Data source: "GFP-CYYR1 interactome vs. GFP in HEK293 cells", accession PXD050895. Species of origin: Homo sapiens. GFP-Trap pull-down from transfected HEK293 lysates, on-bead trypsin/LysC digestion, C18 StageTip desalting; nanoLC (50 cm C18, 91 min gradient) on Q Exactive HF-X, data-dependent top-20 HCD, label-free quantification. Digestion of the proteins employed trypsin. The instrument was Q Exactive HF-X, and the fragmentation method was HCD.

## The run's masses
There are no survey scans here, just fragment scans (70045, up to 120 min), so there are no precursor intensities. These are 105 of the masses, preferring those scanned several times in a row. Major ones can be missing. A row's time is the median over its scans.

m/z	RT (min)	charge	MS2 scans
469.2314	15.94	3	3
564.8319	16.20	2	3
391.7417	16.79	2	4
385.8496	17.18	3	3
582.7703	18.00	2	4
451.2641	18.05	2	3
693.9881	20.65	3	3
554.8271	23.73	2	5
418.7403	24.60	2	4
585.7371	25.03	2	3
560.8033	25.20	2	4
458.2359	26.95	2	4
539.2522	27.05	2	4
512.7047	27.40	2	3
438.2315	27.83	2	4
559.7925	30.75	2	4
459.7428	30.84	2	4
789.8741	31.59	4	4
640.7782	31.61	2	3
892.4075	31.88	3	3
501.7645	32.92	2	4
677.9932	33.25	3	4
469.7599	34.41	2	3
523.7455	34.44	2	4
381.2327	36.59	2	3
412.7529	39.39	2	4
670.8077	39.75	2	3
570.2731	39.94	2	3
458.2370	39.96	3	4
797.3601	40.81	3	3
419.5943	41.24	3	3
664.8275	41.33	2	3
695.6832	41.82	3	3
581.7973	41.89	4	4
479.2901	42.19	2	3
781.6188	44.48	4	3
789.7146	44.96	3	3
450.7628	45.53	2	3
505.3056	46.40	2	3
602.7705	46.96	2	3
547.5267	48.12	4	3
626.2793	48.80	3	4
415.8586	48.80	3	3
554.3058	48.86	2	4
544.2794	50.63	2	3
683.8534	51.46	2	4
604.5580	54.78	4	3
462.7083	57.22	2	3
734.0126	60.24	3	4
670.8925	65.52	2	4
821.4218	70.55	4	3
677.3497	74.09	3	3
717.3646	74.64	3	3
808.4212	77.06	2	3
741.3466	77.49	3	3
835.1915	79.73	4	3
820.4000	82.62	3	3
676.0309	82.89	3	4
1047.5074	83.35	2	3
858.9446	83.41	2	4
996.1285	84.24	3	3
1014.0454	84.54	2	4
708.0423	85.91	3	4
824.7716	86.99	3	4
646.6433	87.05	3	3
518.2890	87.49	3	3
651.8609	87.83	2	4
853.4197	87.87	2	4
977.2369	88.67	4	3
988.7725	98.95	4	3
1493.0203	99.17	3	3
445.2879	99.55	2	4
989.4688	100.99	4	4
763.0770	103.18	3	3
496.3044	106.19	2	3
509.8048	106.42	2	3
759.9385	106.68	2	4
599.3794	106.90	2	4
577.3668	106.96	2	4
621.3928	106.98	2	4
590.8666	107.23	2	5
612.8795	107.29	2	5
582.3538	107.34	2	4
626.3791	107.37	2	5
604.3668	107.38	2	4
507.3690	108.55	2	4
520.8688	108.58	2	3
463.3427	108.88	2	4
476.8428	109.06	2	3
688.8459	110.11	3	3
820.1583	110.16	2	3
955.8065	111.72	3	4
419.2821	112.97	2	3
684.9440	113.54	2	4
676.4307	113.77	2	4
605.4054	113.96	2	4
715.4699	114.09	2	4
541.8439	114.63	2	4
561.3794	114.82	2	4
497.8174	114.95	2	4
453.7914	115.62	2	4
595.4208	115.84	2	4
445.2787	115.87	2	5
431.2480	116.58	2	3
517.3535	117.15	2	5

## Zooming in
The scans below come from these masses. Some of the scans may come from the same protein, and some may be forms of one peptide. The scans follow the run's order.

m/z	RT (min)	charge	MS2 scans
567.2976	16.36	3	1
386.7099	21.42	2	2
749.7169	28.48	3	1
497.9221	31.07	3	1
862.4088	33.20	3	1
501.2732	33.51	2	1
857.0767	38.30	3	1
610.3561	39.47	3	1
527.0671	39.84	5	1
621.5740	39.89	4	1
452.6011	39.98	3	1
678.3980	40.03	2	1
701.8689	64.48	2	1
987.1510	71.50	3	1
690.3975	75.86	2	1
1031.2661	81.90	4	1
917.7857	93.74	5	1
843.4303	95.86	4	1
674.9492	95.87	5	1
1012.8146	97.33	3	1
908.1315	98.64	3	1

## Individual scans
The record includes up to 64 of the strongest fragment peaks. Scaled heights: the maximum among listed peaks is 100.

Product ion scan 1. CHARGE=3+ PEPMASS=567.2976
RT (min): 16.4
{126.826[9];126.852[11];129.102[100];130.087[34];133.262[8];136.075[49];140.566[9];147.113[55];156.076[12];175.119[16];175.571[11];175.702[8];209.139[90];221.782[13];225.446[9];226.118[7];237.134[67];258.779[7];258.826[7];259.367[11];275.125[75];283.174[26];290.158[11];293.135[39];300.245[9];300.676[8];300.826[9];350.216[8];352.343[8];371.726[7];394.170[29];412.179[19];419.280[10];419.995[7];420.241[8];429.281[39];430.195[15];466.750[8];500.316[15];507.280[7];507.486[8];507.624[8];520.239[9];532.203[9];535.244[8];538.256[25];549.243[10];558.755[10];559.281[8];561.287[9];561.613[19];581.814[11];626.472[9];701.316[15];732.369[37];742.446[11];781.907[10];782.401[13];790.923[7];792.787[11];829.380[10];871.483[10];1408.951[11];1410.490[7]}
Fragment matches:
y1 +K	147.113
y4 +PGK	429.281
y5 +A	500.316
y7 +NK	742.446
y7(2+)	371.726
y8 +E	871.483
y10(2+) +YQ	581.814
y13(2+) +ATE	732.369
y14(2+) +V	781.907
b2 +HV	237.134
b5 +ATE	538.256
b6 +Y	701.316
b7 +Q	829.380
y1-H2O	129.102
y1-NH3	130.087
b3-H2O	290.158
b5-H2O	520.239
a2	209.139
prec-H2O(3+)	561.287
prec-NH3(3+)	561.613
internal APG	226.118
internal PGK	283.174
imm(Y)	136.075
Ranking: {"HVATEYQENKAPGKK": "99%"}
From: Chromosome-associated kinesin KIF4A (KIF4A, O95239)

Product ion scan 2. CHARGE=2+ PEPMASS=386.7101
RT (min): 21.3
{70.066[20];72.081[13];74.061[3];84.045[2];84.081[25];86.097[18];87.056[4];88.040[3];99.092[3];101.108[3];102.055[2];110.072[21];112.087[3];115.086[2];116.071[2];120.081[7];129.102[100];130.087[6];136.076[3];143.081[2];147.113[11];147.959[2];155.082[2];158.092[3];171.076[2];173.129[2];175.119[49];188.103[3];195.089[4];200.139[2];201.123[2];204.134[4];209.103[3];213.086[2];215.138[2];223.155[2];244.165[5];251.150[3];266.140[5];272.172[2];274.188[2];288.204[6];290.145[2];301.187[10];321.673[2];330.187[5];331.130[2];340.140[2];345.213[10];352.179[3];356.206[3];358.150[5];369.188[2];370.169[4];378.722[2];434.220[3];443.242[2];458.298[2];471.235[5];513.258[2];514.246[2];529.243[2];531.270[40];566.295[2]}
Fragment matches:
y1 +R	175.119
y2 +V	274.188
y4 +CG	434.220
y5 +P	531.270
y5(2+)	266.140
y6(2+) +K	330.187
y1-NH3	158.092
y4-NH3(2+)	209.103
y5-NH3	514.246
y6-NH3(2+)	321.673
imm(P)	70.066
imm(V)	72.081
imm(K-NH3)	84.081
imm(K)	101.108
imm(R-NH3)	112.087
Ranking: {"[Acetyl]-AKPCGVR": "99%"}
From: Proteasome activator complex subunit 2 (PSME2, Q9UL46)

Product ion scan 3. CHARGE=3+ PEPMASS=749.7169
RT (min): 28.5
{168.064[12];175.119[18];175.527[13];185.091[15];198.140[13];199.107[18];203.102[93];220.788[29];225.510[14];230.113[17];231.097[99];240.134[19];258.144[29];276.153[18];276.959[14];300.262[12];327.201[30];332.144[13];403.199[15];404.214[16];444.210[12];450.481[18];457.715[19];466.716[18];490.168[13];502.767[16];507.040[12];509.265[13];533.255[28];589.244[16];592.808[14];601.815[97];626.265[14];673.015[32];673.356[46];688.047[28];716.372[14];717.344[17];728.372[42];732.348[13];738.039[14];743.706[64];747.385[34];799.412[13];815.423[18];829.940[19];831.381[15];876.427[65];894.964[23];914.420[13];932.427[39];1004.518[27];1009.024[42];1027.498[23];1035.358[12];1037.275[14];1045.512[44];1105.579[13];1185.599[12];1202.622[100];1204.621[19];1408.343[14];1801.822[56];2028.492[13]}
Fragment matches:
y2 +EK	276.153
y3 +Q	404.214
y4 +E	533.255
y6 +TI	747.385
y7 +E	876.427
y8 +K	1004.518
y8(2+)	502.767
y9 +T	1105.579
y10 +P	1202.622
y10(2+)	601.815
y14(2+)	829.940
y17(2+) +TQE	1009.024
y17(3+)	673.015
b2 +TE	231.097
b3 +T	332.144
b5 +QE	589.244
b6 +K	717.344
b7 +N	831.381
b8 +T	932.427
b8(2+)	466.716
b9 +L	1045.512
y2-H2O	258.144
y10-NH3	1185.599
y10-H2O(2+)	592.808
b8-H2O	914.420
b8-H2O(2+)	457.715
b9-H2O	1027.498
a2	203.102
prec-H2O(3+)	743.706
internal PT	199.107
internal TQ	230.113
internal PTK	327.201
Ranking: {"TETQEKNTLPTKETIEQEK": "99%"}
From: Thymosin beta-10 (TMSB10, P63313)

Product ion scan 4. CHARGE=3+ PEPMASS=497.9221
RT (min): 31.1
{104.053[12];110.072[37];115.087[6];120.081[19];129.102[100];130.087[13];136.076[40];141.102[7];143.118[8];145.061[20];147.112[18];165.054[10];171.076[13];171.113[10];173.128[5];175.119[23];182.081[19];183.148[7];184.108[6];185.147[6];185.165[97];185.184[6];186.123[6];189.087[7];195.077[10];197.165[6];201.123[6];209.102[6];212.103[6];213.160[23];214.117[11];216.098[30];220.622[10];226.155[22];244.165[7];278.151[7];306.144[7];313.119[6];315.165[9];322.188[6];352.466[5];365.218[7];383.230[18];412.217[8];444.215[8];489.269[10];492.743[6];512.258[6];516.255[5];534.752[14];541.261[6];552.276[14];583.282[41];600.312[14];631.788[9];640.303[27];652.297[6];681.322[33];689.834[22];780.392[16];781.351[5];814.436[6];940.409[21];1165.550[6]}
Fragment matches:
y1 +Y	182.081
y2 +M	313.119
y8	940.409
y9(2+) +K	534.752
y10 +P	1165.550
y10(2+)	583.282
y11(2+) +N	640.303
y12(2+) +V	689.834
b2 +IV	213.160
y11-NH3(2+)	631.788
y12-NH3(2+)	681.322
b9-H2O(2+)	489.269
a2	185.165
internal PKGE	412.217
internal PKGEE	541.261
imm(M)	104.053
imm(Y)	136.076
Ranking: {"IVNPKGEEKPSMY": "99%"}
From: Proteasome activator complex subunit 2 (PSME2, Q9UL46)
Another precursor seems to contribute: SGAVEETFR/2 at m/z 498.24, with b2 145.061, y1 175.119, b3 216.098, b4 315.165, y2 322.188, y4 552.276, y6 780.392

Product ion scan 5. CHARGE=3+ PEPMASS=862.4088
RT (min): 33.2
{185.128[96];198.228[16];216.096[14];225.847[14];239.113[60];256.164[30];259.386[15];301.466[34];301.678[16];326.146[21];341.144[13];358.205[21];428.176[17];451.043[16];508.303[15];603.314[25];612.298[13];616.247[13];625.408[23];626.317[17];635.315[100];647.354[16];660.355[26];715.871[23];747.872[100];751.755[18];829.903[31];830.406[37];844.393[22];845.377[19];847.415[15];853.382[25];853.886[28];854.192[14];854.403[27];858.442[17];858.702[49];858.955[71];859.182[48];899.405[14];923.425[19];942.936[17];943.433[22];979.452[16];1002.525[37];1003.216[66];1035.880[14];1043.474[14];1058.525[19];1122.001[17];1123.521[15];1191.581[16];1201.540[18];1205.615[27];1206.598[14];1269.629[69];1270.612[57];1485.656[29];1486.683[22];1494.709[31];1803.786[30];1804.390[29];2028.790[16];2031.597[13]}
Fragment matches:
y6	647.354
y11	1058.525
y14 +PGG	1269.629
y14(2+)	635.315
y17 +PGA	1494.709
y17(2+)	747.872
y21(2+)	942.936
y25(2+)	1122.001
b2 +AL	185.128
b3 +A	256.164
y8-NH3	830.406
y14-CH4SO	1205.615
y14-CH4SO(2+)	603.314
y14-H2O(2+)	626.317
y17-CH4SO(2+)	715.871
b7-H2O	612.298
internal ASG	216.096
internal DPGA	341.144
y21(2+) M+1	943.433
Ranking: {"ALASGTEASSTDPGAPGGPGGAEGPM[Oxidation]AKK": "90%"}
From: Ubiquitin-conjugating enzyme E2 S (UBE2S, Q16763)

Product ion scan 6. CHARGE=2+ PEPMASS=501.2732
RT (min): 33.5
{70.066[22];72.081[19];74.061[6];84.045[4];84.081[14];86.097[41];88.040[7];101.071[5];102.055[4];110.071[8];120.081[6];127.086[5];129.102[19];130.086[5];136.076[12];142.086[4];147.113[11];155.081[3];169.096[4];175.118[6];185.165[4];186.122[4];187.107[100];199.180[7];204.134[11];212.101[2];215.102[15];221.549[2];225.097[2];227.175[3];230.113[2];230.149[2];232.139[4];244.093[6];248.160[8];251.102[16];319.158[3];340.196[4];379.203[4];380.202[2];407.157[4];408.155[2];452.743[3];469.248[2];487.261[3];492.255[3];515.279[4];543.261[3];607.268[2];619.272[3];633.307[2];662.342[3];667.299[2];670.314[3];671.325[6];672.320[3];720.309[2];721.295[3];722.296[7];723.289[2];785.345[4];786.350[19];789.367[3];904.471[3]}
Fragment matches:
y1 +K	147.113
y2 +G	204.134
y3 +D	319.158
y5 +PV	515.279
y6 +F	662.342
y9 +GGK	904.471
y9(2+)	452.743
b2 +PG	155.081
b3 +G	212.101
b4 +K	340.196
b5 +F	487.261
y1-H2O	129.102
y1-NH3	130.086
y2-H2O	186.122
y2-NH3	187.107
b5-H2O	469.248
a2	127.086
internal VD	215.102
imm(P)	70.066
imm(V)	72.081
imm(K-NH3)	84.081
imm(D)	88.040
imm(F)	120.081
Ranking: {"PGGKFPVDGK": "99%"}
From: Copper-transporting ATPase 2 (ATP7B, P35670)

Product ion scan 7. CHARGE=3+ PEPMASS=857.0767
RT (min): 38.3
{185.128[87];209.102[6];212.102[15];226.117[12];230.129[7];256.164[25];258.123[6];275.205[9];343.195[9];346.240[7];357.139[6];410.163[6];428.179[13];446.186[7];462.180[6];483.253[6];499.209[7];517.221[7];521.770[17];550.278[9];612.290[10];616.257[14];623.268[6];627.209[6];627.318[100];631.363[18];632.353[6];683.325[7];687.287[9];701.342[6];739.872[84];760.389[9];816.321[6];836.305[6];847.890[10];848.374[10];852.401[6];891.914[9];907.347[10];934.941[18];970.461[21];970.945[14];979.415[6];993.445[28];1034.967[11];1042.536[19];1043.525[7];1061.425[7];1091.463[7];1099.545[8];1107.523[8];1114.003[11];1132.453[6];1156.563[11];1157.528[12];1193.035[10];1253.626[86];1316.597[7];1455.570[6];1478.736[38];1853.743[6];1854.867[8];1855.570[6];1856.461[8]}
Against scan 5, the neutral mass is about 16.00 Da lighter. Recurring here: that scan's b2 and b3. Moved by the same mass, divided by the ion's charge: scan 5's y6 to 631.363, y11 to 1042.536, y14 to 1253.626, y14(2+) to 627.318, y17 to 1478.736.
Fragment matches:
y2 +KK	275.205
y3 +A	346.240
y6 +GPM	631.363
y7 +E	760.389
y11	1042.536
y11(2+)	521.770
y12 +G	1099.545
y12(2+)	550.278
y13 +G	1156.563
y14 +P	1253.626
y14(2+)	627.318
y17 +PGA	1478.736
y17(2+)	739.872
y21(2+)	934.941
y22(2+) +A	970.461
y23(2+) +E	1034.967
y25(2+) +GT	1114.003
y26(2+) +S	1157.528
y27(2+) +A	1193.035
b2 +AL	185.128
b3 +A	256.164
b4 +S	343.195
b8	701.342
b15	1316.597
b6-H2O	483.253
b7-H2O	612.290
b8-H2O	683.325
internal PGG	212.102
internal PGA	226.117
Ranking: {"ALASGTEASSTDPGAPGGPGGAEGPMAKK": "99%"}
From: Ubiquitin-conjugating enzyme E2 S (UBE2S, Q16763)

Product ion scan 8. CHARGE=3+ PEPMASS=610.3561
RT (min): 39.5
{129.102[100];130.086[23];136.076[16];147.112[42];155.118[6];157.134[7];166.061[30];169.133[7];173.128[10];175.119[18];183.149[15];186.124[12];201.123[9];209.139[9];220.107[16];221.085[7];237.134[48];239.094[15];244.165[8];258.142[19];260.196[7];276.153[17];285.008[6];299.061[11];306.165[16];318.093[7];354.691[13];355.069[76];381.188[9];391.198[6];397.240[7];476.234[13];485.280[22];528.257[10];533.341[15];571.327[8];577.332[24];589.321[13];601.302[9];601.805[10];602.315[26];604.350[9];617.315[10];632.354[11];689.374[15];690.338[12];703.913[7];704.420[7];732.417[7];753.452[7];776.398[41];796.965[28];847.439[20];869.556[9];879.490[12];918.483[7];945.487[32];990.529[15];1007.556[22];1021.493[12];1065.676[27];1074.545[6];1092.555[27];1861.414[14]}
Fragment matches:
y1 +K	147.112
y2 +L	260.196
y7	869.556
y9 +PV	1065.676
y9(2+)	533.341
y12(2+) +GHF	703.913
y13(2+) +V	753.452
y14(2+) +S	796.965
y15(3+) +H	577.332
b2 +VH	237.134
b6	617.315
y1-H2O	129.102
y1-NH3	130.086
a2	209.139
a6	589.321
prec-H2O(3+)	604.350
internal HSVG	381.188
y12(2+) M+1	704.420
Ranking: {"VHSVGHFPVSIR[Dimethyl]QPLK": "85%"}
From: SLAIN motif-containing protein 1 (SLAIN1, Q8ND83)

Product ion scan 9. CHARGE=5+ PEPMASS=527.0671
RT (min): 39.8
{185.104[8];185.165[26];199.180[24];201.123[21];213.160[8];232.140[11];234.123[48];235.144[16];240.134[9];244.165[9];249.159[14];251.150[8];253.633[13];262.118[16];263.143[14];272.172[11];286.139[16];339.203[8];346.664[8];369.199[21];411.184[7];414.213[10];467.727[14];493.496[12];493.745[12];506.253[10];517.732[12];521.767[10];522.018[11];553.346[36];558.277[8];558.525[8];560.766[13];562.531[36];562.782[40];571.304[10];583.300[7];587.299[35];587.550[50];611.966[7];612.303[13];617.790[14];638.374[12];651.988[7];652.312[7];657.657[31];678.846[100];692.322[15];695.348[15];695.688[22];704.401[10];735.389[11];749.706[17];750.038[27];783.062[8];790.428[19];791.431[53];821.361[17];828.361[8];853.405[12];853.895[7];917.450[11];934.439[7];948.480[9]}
Fragment matches:
y2 +GR	232.140
y3 +H	369.199
y3(2+)	185.104
y4 +H	506.253
y4(2+)	253.633
y6 +GE	692.322
y6(2+)	346.664
y7 +E	821.361
y7(2+)	411.184
y8 +L	934.439
y8(2+)	467.727
y9(2+) +W	560.766
y10(2+) +N	617.790
y14(2+)	853.405
y15(2+) +K	917.450
y15(3+)	611.966
y16(3+) +H	657.657
y17(3+) +I	695.348
y18(3+) +Y	749.706
b3 +GDI	286.139
internal YIH	414.213
y15(3+) M+1	612.303
y17(3+) M+1	695.688
y18(3+) M+1	750.038
Ranking: {"GDIVYIHKEVDKNWLEGEHHGR": "99%"}
From: Vinexin (SORBS3, O60504)

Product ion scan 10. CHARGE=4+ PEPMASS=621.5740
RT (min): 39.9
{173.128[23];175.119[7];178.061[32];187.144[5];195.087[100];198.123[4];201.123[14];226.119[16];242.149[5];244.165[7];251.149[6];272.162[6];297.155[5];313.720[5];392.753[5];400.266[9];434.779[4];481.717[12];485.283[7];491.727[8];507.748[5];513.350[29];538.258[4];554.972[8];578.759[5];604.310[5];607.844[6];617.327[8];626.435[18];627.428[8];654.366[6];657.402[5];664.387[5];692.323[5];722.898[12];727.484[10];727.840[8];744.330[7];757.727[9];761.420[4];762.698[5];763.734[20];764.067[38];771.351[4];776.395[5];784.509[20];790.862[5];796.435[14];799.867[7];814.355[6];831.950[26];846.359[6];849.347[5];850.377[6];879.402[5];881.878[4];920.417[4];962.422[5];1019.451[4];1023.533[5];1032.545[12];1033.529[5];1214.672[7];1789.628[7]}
Fragment matches:
y2 +PK	244.165
y3 +R	400.266
y4 +L	513.350
y5 +L	626.435
y5(2+)	313.720
y6 +T	727.484
y7 +G	784.509
y7(2+)	392.753
y13	1214.672
y13(2+)	607.844
y14(2+) +L	664.387
y16(2+) +GH	761.420
y21(2+)	1032.545
y23(3+) +PQ	763.734
b2 +GH	195.087
b8	849.347
b9 +L	962.422
b9(2+)	481.717
b10 +G	1019.451
b11(2+) +H	578.759
b14(2+) +LGG	692.323
b15(2+) +A	727.840
b16(2+) +S	771.351
b17(2+) +G	799.867
y21-H2O(2+)	1023.533
b17-H2O(2+)	790.862
b20-H2O(2+)	920.417
internal PQ-CO	198.123
internal PQ	226.119
internal HL	251.149
internal GTL	272.162
internal PQA	297.155
y23(3+) M+1	764.067
Ranking: {"GHPQADENLGHLGGASGTGTLLRPK": "99%"}
From: NHS-like protein 1 (NHSL1, Q5SYE7)

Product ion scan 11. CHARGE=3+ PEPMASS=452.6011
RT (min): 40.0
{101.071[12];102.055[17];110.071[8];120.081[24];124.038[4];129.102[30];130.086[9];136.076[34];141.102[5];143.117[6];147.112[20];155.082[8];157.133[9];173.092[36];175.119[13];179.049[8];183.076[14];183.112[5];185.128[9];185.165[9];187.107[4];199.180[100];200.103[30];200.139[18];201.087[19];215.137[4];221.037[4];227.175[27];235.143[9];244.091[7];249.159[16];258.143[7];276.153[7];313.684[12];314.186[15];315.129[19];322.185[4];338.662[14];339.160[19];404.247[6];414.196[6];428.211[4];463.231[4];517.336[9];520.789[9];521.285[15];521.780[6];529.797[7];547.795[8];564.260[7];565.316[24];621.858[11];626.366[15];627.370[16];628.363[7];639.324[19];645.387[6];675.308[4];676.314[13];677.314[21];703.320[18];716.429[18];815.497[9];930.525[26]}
Fragment matches:
y1 +K	147.112
y2 +E	276.153
y3 +K	404.247
y4 +L	517.336
y5 +Q	645.387
y6 +A	716.429
y7 +V	815.497
y8 +D	930.525
y9(2+) +Q	529.797
y10(2+) +A	565.316
y11(2+) +L	621.858
b2 +IL	227.175
y1-H2O	129.102
y1-NH3	130.086
y2-H2O	258.143
y5-NH3	628.363
y9-H2O(2+)	520.789
y9-NH3(2+)	521.285
a2	199.180
internal AQD	315.129
internal AQDV	414.196
internal LAQD	428.211
imm(Q)	101.071
imm(E)	102.055
Ranking: {"ILAQDVAQLKEK": "99%"}
From: Chromosome-associated kinesin KIF4A (KIF4A, O95239)

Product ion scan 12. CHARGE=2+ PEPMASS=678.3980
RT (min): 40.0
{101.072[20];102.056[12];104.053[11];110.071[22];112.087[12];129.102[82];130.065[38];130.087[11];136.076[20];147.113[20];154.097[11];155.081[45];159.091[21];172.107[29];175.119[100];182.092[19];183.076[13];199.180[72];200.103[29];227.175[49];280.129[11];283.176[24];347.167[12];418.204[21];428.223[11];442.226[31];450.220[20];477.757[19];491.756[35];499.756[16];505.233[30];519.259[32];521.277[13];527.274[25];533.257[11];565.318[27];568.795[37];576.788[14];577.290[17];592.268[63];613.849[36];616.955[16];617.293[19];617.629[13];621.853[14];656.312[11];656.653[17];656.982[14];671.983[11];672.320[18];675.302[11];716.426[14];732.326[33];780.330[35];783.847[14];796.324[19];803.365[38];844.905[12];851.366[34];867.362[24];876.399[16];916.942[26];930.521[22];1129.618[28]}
The same neutral mass as scan 11, at another charge and at about the same time. The peaks in common include that scan's b2, y1, y6, y8, y10(2+) and y11(2+).
Fragment matches:
y1 +K	147.113
y6	716.426
y8 +DV	930.521
y10 +AQ	1129.618
y10(2+)	565.318
y11(2+) +L	621.853
b2 +IL	227.175
y1-H2O	129.102
y1-NH3	130.087
y9-NH3(2+)	521.277
a2	199.180
imm(Q)	101.072
imm(E)	102.056
Ranking: {"ILAQDVAQLKEK": "90%"}
From: Chromosome-associated kinesin KIF4A (KIF4A, O95239)

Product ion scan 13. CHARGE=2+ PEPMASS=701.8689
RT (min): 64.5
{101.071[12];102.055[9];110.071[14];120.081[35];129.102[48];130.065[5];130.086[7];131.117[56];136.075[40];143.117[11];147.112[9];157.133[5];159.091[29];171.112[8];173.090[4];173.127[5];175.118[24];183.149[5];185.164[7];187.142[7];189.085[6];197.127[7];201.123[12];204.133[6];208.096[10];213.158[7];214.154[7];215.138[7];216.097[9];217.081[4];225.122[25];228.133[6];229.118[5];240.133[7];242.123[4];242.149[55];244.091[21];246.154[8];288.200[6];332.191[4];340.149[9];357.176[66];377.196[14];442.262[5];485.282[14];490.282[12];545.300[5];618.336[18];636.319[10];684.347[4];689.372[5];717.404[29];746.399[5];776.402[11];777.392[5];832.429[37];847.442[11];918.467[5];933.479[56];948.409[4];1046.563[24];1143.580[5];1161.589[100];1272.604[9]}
Fragment matches:
y1 +R	175.118
y2 +A	246.154
y3 +M	377.196
y4 +I	490.282
y5 +Q	618.336
y6 +V	717.404
y7 +D	832.429
y8 +T	933.479
y9 +L	1046.563
y10 +D	1161.589
b2 +LQ	242.149
b3 +D	357.176
y10-H2O	1143.580
y11-H2O(2+)	636.319
b2-NH3	225.122
b3-NH3	340.149
a2	214.154
internal LT-CO	187.142
internal TD-CO	189.085
internal LT-H2O	197.127
internal DL-CO	201.123
internal LT	215.138
internal QD-CO	216.097
internal TD	217.081
internal VQ	228.133
internal DL	229.118
internal QD	244.091
imm(Q)	101.071
Ranking: {"LQDLTDVQIMAR": "99%"}
From: SLAIN motif-containing protein 1 (SLAIN1, Q8ND83)

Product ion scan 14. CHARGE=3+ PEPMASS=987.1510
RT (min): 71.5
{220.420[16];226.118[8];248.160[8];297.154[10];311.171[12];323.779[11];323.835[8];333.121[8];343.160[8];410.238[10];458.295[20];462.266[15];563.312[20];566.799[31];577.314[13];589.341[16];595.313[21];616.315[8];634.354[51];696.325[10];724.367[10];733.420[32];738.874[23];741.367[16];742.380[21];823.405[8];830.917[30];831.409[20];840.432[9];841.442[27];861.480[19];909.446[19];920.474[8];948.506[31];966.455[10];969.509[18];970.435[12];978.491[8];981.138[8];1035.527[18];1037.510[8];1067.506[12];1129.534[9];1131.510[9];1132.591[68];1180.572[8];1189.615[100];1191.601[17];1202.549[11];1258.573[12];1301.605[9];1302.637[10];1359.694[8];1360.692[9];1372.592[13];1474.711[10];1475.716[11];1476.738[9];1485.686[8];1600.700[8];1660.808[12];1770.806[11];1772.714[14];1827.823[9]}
Fragment matches:
y4	462.266
y5 +T	563.312
y6 +A	634.354
y7 +V	733.420
y8 +Q	861.480
y9 +S	948.506
y10 +S	1035.527
y11 +P	1132.591
y11(2+)	566.799
y12 +G	1189.615
y12(2+)	595.313
b6	696.325
b8 +NV	909.446
b9 +G	966.455
b10 +Y	1129.534
b11 +E	1258.573
b13 +GG	1372.592
b14 +L	1485.686
b15 +D	1600.700
b17 +GL	1770.806
b18 +G	1827.823
prec-H2O(3+)	981.138
internal GGLD	343.160
Ranking: {"KSFAFDNVGYEGGLDGLGPSSQVATSTVR": "99%"}
From: Copper-transporting ATPase 2 (ATP7B, P35670)

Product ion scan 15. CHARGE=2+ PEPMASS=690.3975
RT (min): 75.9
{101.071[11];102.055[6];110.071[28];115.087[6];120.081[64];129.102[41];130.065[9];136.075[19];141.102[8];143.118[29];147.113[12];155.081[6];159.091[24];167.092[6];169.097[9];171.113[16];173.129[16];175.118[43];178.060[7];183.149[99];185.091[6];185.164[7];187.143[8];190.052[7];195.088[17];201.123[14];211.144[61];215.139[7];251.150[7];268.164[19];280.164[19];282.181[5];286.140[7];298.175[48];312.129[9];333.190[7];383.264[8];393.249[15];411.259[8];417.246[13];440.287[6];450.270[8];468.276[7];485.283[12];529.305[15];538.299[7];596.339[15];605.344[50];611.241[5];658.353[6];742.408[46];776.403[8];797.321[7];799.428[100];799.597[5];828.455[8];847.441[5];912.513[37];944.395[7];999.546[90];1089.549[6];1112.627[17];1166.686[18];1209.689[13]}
Fragment matches:
y1 +R	175.118
y3 +IE	417.246
y6 +PID	742.408
y7 +G	799.428
y8 +L	912.513
y9 +S	999.546
y10 +L	1112.627
y11 +P	1209.689
y11(2+)	605.344
b2 +VA	171.113
b3 +P	268.164
b5 +LS	468.276
y11-H2O(2+)	596.339
b5-H2O	450.270
a2	143.118
a5	440.287
internal AP-CO	141.102
internal GP	155.081
internal AP	169.097
internal LS-CO	173.129
internal PL-CO	183.149
internal LS	201.123
internal PL	211.144
internal PLS-H2O	280.164
internal APL	282.181
internal PLS	298.175
internal PLSL	411.259
imm(E)	102.055
Ranking: {"VAPLSLGPIDIER": "99%"}
From: Copper-transporting ATPase 2 (ATP7B, P35670)
Another precursor seems to contribute: GHATDEWFLLSSHIPLKGIEPGSLR/4 at m/z 690.87, with b2 195.088, y5 529.305, b6 611.241, y6 658.353, b7 797.321, y8 828.455, y11 1166.686

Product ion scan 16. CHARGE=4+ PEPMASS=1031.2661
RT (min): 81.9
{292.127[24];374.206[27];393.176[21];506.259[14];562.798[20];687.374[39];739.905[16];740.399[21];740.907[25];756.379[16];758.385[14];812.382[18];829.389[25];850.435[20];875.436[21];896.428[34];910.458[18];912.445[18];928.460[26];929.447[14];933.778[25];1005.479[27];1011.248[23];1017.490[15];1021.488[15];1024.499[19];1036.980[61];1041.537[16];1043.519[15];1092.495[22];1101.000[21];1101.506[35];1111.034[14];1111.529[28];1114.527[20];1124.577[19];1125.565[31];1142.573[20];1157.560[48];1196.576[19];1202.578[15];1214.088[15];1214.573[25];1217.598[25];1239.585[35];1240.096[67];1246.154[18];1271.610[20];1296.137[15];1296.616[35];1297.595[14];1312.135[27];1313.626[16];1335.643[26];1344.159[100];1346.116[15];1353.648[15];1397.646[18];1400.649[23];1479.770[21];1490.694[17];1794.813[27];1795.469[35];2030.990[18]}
Fragment matches:
y10	1111.529
y18(2+)	1036.980
y19(2+) +Q	1101.000
y20(2+) +I	1157.560
y21(2+) +L	1214.088
y23(2+) +PY	1344.159
y23(3+)	896.428
b8	829.389
b9 +V	928.460
b10 +I	1041.537
b11 +T	1142.573
y19-NH3(2+)	1092.495
y23-NH3(2+)	1335.643
b8-NH3	812.382
b9-H2O	910.458
b10-NH3	1024.499
b11-H2O	1124.577
b11-NH3	1125.565
b18-NH3	2030.990
internal PYL	374.206
y19(2+) M+1	1101.506
Ranking: {"VSLSNQEAVITYQPYLIQPEDLRDHVNDM[Oxidation]GFEAAIK selected as M+2": "90%"}
From: Copper-transporting ATPase 2 (ATP7B, P35670)

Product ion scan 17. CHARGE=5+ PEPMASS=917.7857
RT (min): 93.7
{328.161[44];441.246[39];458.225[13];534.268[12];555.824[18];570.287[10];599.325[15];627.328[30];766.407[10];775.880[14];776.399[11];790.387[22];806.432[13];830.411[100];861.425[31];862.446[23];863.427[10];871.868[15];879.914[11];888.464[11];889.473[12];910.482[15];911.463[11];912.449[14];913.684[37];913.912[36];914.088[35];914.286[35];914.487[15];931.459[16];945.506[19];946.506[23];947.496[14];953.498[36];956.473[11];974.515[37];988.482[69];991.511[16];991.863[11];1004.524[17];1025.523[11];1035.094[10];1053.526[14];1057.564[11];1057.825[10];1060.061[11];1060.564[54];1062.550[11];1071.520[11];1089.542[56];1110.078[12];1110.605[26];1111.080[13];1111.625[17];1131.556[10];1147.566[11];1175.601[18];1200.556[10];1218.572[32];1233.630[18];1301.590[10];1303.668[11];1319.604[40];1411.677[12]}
Fragment matches: no assignments
Ranking: no confident match
Some peaks fit a peptide that may have been co-isolated: AQQLWYAIIESQTETGTPYM[Oxidation]LYK/3 at m/z 917.45, with b3 328.161, b4 441.246, b5 627.328, b6 790.387, y6 830.411, b7 861.425, y7 931.459, b8 974.515, y8 988.482, y10 1218.572, b11 1303.668

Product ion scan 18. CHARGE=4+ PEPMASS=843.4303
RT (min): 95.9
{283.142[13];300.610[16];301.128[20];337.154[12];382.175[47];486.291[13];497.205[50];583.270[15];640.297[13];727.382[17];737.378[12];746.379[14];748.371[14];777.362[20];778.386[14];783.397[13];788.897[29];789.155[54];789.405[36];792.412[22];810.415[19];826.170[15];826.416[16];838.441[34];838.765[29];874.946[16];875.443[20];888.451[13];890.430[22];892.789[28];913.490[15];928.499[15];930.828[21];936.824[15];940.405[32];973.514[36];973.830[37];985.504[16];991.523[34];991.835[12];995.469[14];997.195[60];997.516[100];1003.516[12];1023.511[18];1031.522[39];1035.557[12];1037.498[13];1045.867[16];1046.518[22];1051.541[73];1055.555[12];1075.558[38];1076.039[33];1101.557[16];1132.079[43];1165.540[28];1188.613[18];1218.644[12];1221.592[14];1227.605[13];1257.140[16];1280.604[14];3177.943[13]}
Against scan 4, this peptide measures about 1878.95 Da heavier. Recurring here: scan 4's y8, y10, y10(2+) and y11(2+).
Fragment matches:
y4	497.205
y8	940.405
y10 +PK	1165.540
y10(2+)	583.270
y11(2+) +N	640.297
y13(2+) +IV	746.379
y14(2+) +K	810.415
y15(2+) +E	874.946
y19(2+)	1075.558
y20(2+) +I	1132.079
y21(2+) +I	1188.613
y22(2+) +H	1257.140
y22(3+)	838.441
y23(3+) +Y	892.789
y25(3+) +EL	973.514
y26(3+) +A	997.195
y27(3+) +Y	1051.541
y27(4+)	788.897
b3 +AFY	382.175
b8	995.469
y13-H2O(2+)	737.378
y18-NH3(2+)	1023.511
internal YH	301.128
y27(4+) M+1	789.155
y27(4+) M+2	789.405
y15(2+) M+1	875.443
Ranking: {"AFYAELYHIISSNLEKIVNPKGEEKPSMY": "99%"}
From: Proteasome activator complex subunit 2 (PSME2, Q9UL46)

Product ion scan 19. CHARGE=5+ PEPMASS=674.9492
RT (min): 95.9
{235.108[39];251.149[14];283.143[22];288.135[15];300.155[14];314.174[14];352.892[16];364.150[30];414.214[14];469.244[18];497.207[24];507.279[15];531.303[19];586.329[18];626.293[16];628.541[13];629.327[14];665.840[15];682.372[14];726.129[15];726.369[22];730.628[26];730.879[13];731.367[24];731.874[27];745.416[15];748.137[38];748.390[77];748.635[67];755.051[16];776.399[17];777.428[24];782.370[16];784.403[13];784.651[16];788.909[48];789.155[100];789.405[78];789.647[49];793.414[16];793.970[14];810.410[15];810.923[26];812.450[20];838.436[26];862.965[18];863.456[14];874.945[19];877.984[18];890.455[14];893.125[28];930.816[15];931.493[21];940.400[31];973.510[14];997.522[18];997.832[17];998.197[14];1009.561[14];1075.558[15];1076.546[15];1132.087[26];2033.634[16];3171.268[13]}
Same neutral mass as scan 18, in a different charge state and at about the same time. The peaks in common include that scan's y4, y8, y15(2+), y19(2+), y20(2+), y22(3+) and y25(3+).
Fragment matches:
y4	497.207
y8	940.400
y15(2+)	874.945
y16(2+) +L	931.493
y19(2+) +SSN	1075.558
y20(2+) +I	1132.087
y20(3+)	755.051
y22(3+) +HI	838.436
y25(3+) +ELY	973.510
Ranking: {"AFYAELYHIISSNLEKIVNPKGEEKPSMY": "90%"}
From: Proteasome activator complex subunit 2 (PSME2, Q9UL46)

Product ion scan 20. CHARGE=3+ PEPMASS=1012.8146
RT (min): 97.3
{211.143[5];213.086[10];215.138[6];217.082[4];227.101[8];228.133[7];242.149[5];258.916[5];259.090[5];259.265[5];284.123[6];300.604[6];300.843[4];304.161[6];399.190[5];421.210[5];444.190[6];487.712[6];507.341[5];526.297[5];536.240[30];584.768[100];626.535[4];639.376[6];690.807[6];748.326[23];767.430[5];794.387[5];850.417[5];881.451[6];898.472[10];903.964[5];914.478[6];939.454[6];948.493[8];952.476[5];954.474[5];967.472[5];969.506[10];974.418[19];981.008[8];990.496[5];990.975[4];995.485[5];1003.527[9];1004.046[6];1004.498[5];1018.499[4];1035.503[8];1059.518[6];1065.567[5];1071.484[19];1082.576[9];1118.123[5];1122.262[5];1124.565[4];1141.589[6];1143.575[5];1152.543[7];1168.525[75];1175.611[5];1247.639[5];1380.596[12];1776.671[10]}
Fragment matches:
y2 +ER	304.161
y6	748.326
y8 +PE	974.418
y8(2+)	487.712
y9 +P	1071.484
y9(2+)	536.240
y10 +P	1168.525
y10(2+)	584.768
y12 +PD	1380.596
y12(2+)	690.807
b2 +NL	228.133
b5 +QGL	526.297
b6 +L	639.376
b7 +Q	767.430
b8 +M	898.472
b9 +A	969.506
b8-NH3	881.451
b9-NH3	952.476
b10-NH3	1065.567
internal PD	213.086
internal IT	215.138
internal SE	217.082
internal EP	227.101
internal LQ	242.149
internal EE	259.090
Ranking: {"NLQGLLQMAITAGSEEPDPPPEPMSEER": "90%"}
From: Hsp70-binding protein 1 (HSPBP1, Q9NZL4)

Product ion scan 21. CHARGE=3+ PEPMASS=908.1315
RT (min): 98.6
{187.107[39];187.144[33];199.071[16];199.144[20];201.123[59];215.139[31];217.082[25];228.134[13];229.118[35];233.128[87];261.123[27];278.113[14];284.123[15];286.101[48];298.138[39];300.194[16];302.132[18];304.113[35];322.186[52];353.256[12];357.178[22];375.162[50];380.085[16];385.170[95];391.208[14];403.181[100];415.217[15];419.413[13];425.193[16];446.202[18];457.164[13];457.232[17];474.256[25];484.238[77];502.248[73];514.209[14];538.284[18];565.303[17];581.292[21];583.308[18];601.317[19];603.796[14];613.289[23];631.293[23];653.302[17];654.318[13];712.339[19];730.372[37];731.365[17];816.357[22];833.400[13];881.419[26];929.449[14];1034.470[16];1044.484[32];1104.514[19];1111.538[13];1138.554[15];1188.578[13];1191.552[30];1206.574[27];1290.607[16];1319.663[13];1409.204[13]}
Fragment matches:
y4	581.292
y7 +NSV	881.419
y8 +Y	1044.484
y9 +F	1191.552
y10 +V	1290.607
b10	1206.574
b10(2+)	603.796
b11 +I	1319.663
b10-H2O	1188.578
Ranking: {"VLIKEEEYDSIIVFYNSVFMQR": "90%"}
From: Retinoblastoma-associated protein (RB1, P06400)

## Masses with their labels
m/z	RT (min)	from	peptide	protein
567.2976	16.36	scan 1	HVATEYQENKAPGKK	KIF4A
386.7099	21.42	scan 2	[Acetyl]-AKPCGVR	PSME2
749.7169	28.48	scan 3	TETQEKNTLPTKETIEQEK	TMSB10
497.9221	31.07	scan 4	IVNPKGEEKPSMY	PSME2
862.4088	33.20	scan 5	ALASGTEASSTDPGAPGGPGGAEGPM[Oxidation]AKK	UBE2S
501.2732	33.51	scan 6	PGGKFPVDGK	ATP7B
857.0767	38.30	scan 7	ALASGTEASSTDPGAPGGPGGAEGPMAKK	UBE2S
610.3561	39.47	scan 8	VHSVGHFPVSIR[Dimethyl]QPLK	SLAIN1
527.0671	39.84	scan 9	GDIVYIHKEVDKNWLEGEHHGR	SORBS3
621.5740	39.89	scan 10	GHPQADENLGHLGGASGTGTLLRPK	NHSL1
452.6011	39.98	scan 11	ILAQDVAQLKEK	KIF4A
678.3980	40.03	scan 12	ILAQDVAQLKEK	KIF4A
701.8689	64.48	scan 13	LQDLTDVQIMAR	SLAIN1
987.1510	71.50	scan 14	KSFAFDNVGYEGGLDGLGPSSQVATSTVR	ATP7B
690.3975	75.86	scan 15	VAPLSLGPIDIER	ATP7B
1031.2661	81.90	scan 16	VSLSNQEAVITYQPYLIQPEDLRDHVNDM[Oxidation]GFEAAIK selected as M+2	ATP7B
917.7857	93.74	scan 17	unassigned	-
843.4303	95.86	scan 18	AFYAELYHIISSNLEKIVNPKGEEKPSMY	PSME2
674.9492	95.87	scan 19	AFYAELYHIISSNLEKIVNPKGEEKPSMY	PSME2
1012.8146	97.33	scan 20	NLQGLLQMAITAGSEEPDPPPEPMSEER	HSPBP1
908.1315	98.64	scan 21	VLIKEEEYDSIIVFYNSVFMQR	RB1

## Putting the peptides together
- Scans 1, 11 and 12: 2 peptides of Chromosome-associated kinesin KIF4A (KIF4A, O95239). These scans cover residues 773-784 and 1195-1209 of its 1232 residues.
- Scans 2, 4, 18 and 19: 3 peptides of Proteasome activator complex subunit 2 (PSME2, Q9UL46). These scans cover residues 2-8 and 211-239 of its 239 residues.
- Scans 6, 14, 15 and 16: 4 peptides of Copper-transporting ATPase 2 (ATP7B, P35670). These scans cover residues 35-63, 176-211, 214-226 and 835-844 of its 1465 residues.
- Scans 8 and 13: 2 peptides of SLAIN motif-containing protein 1 (SLAIN1, Q8ND83). These scans cover residues 268-279 and 460-475 of its 568 residues.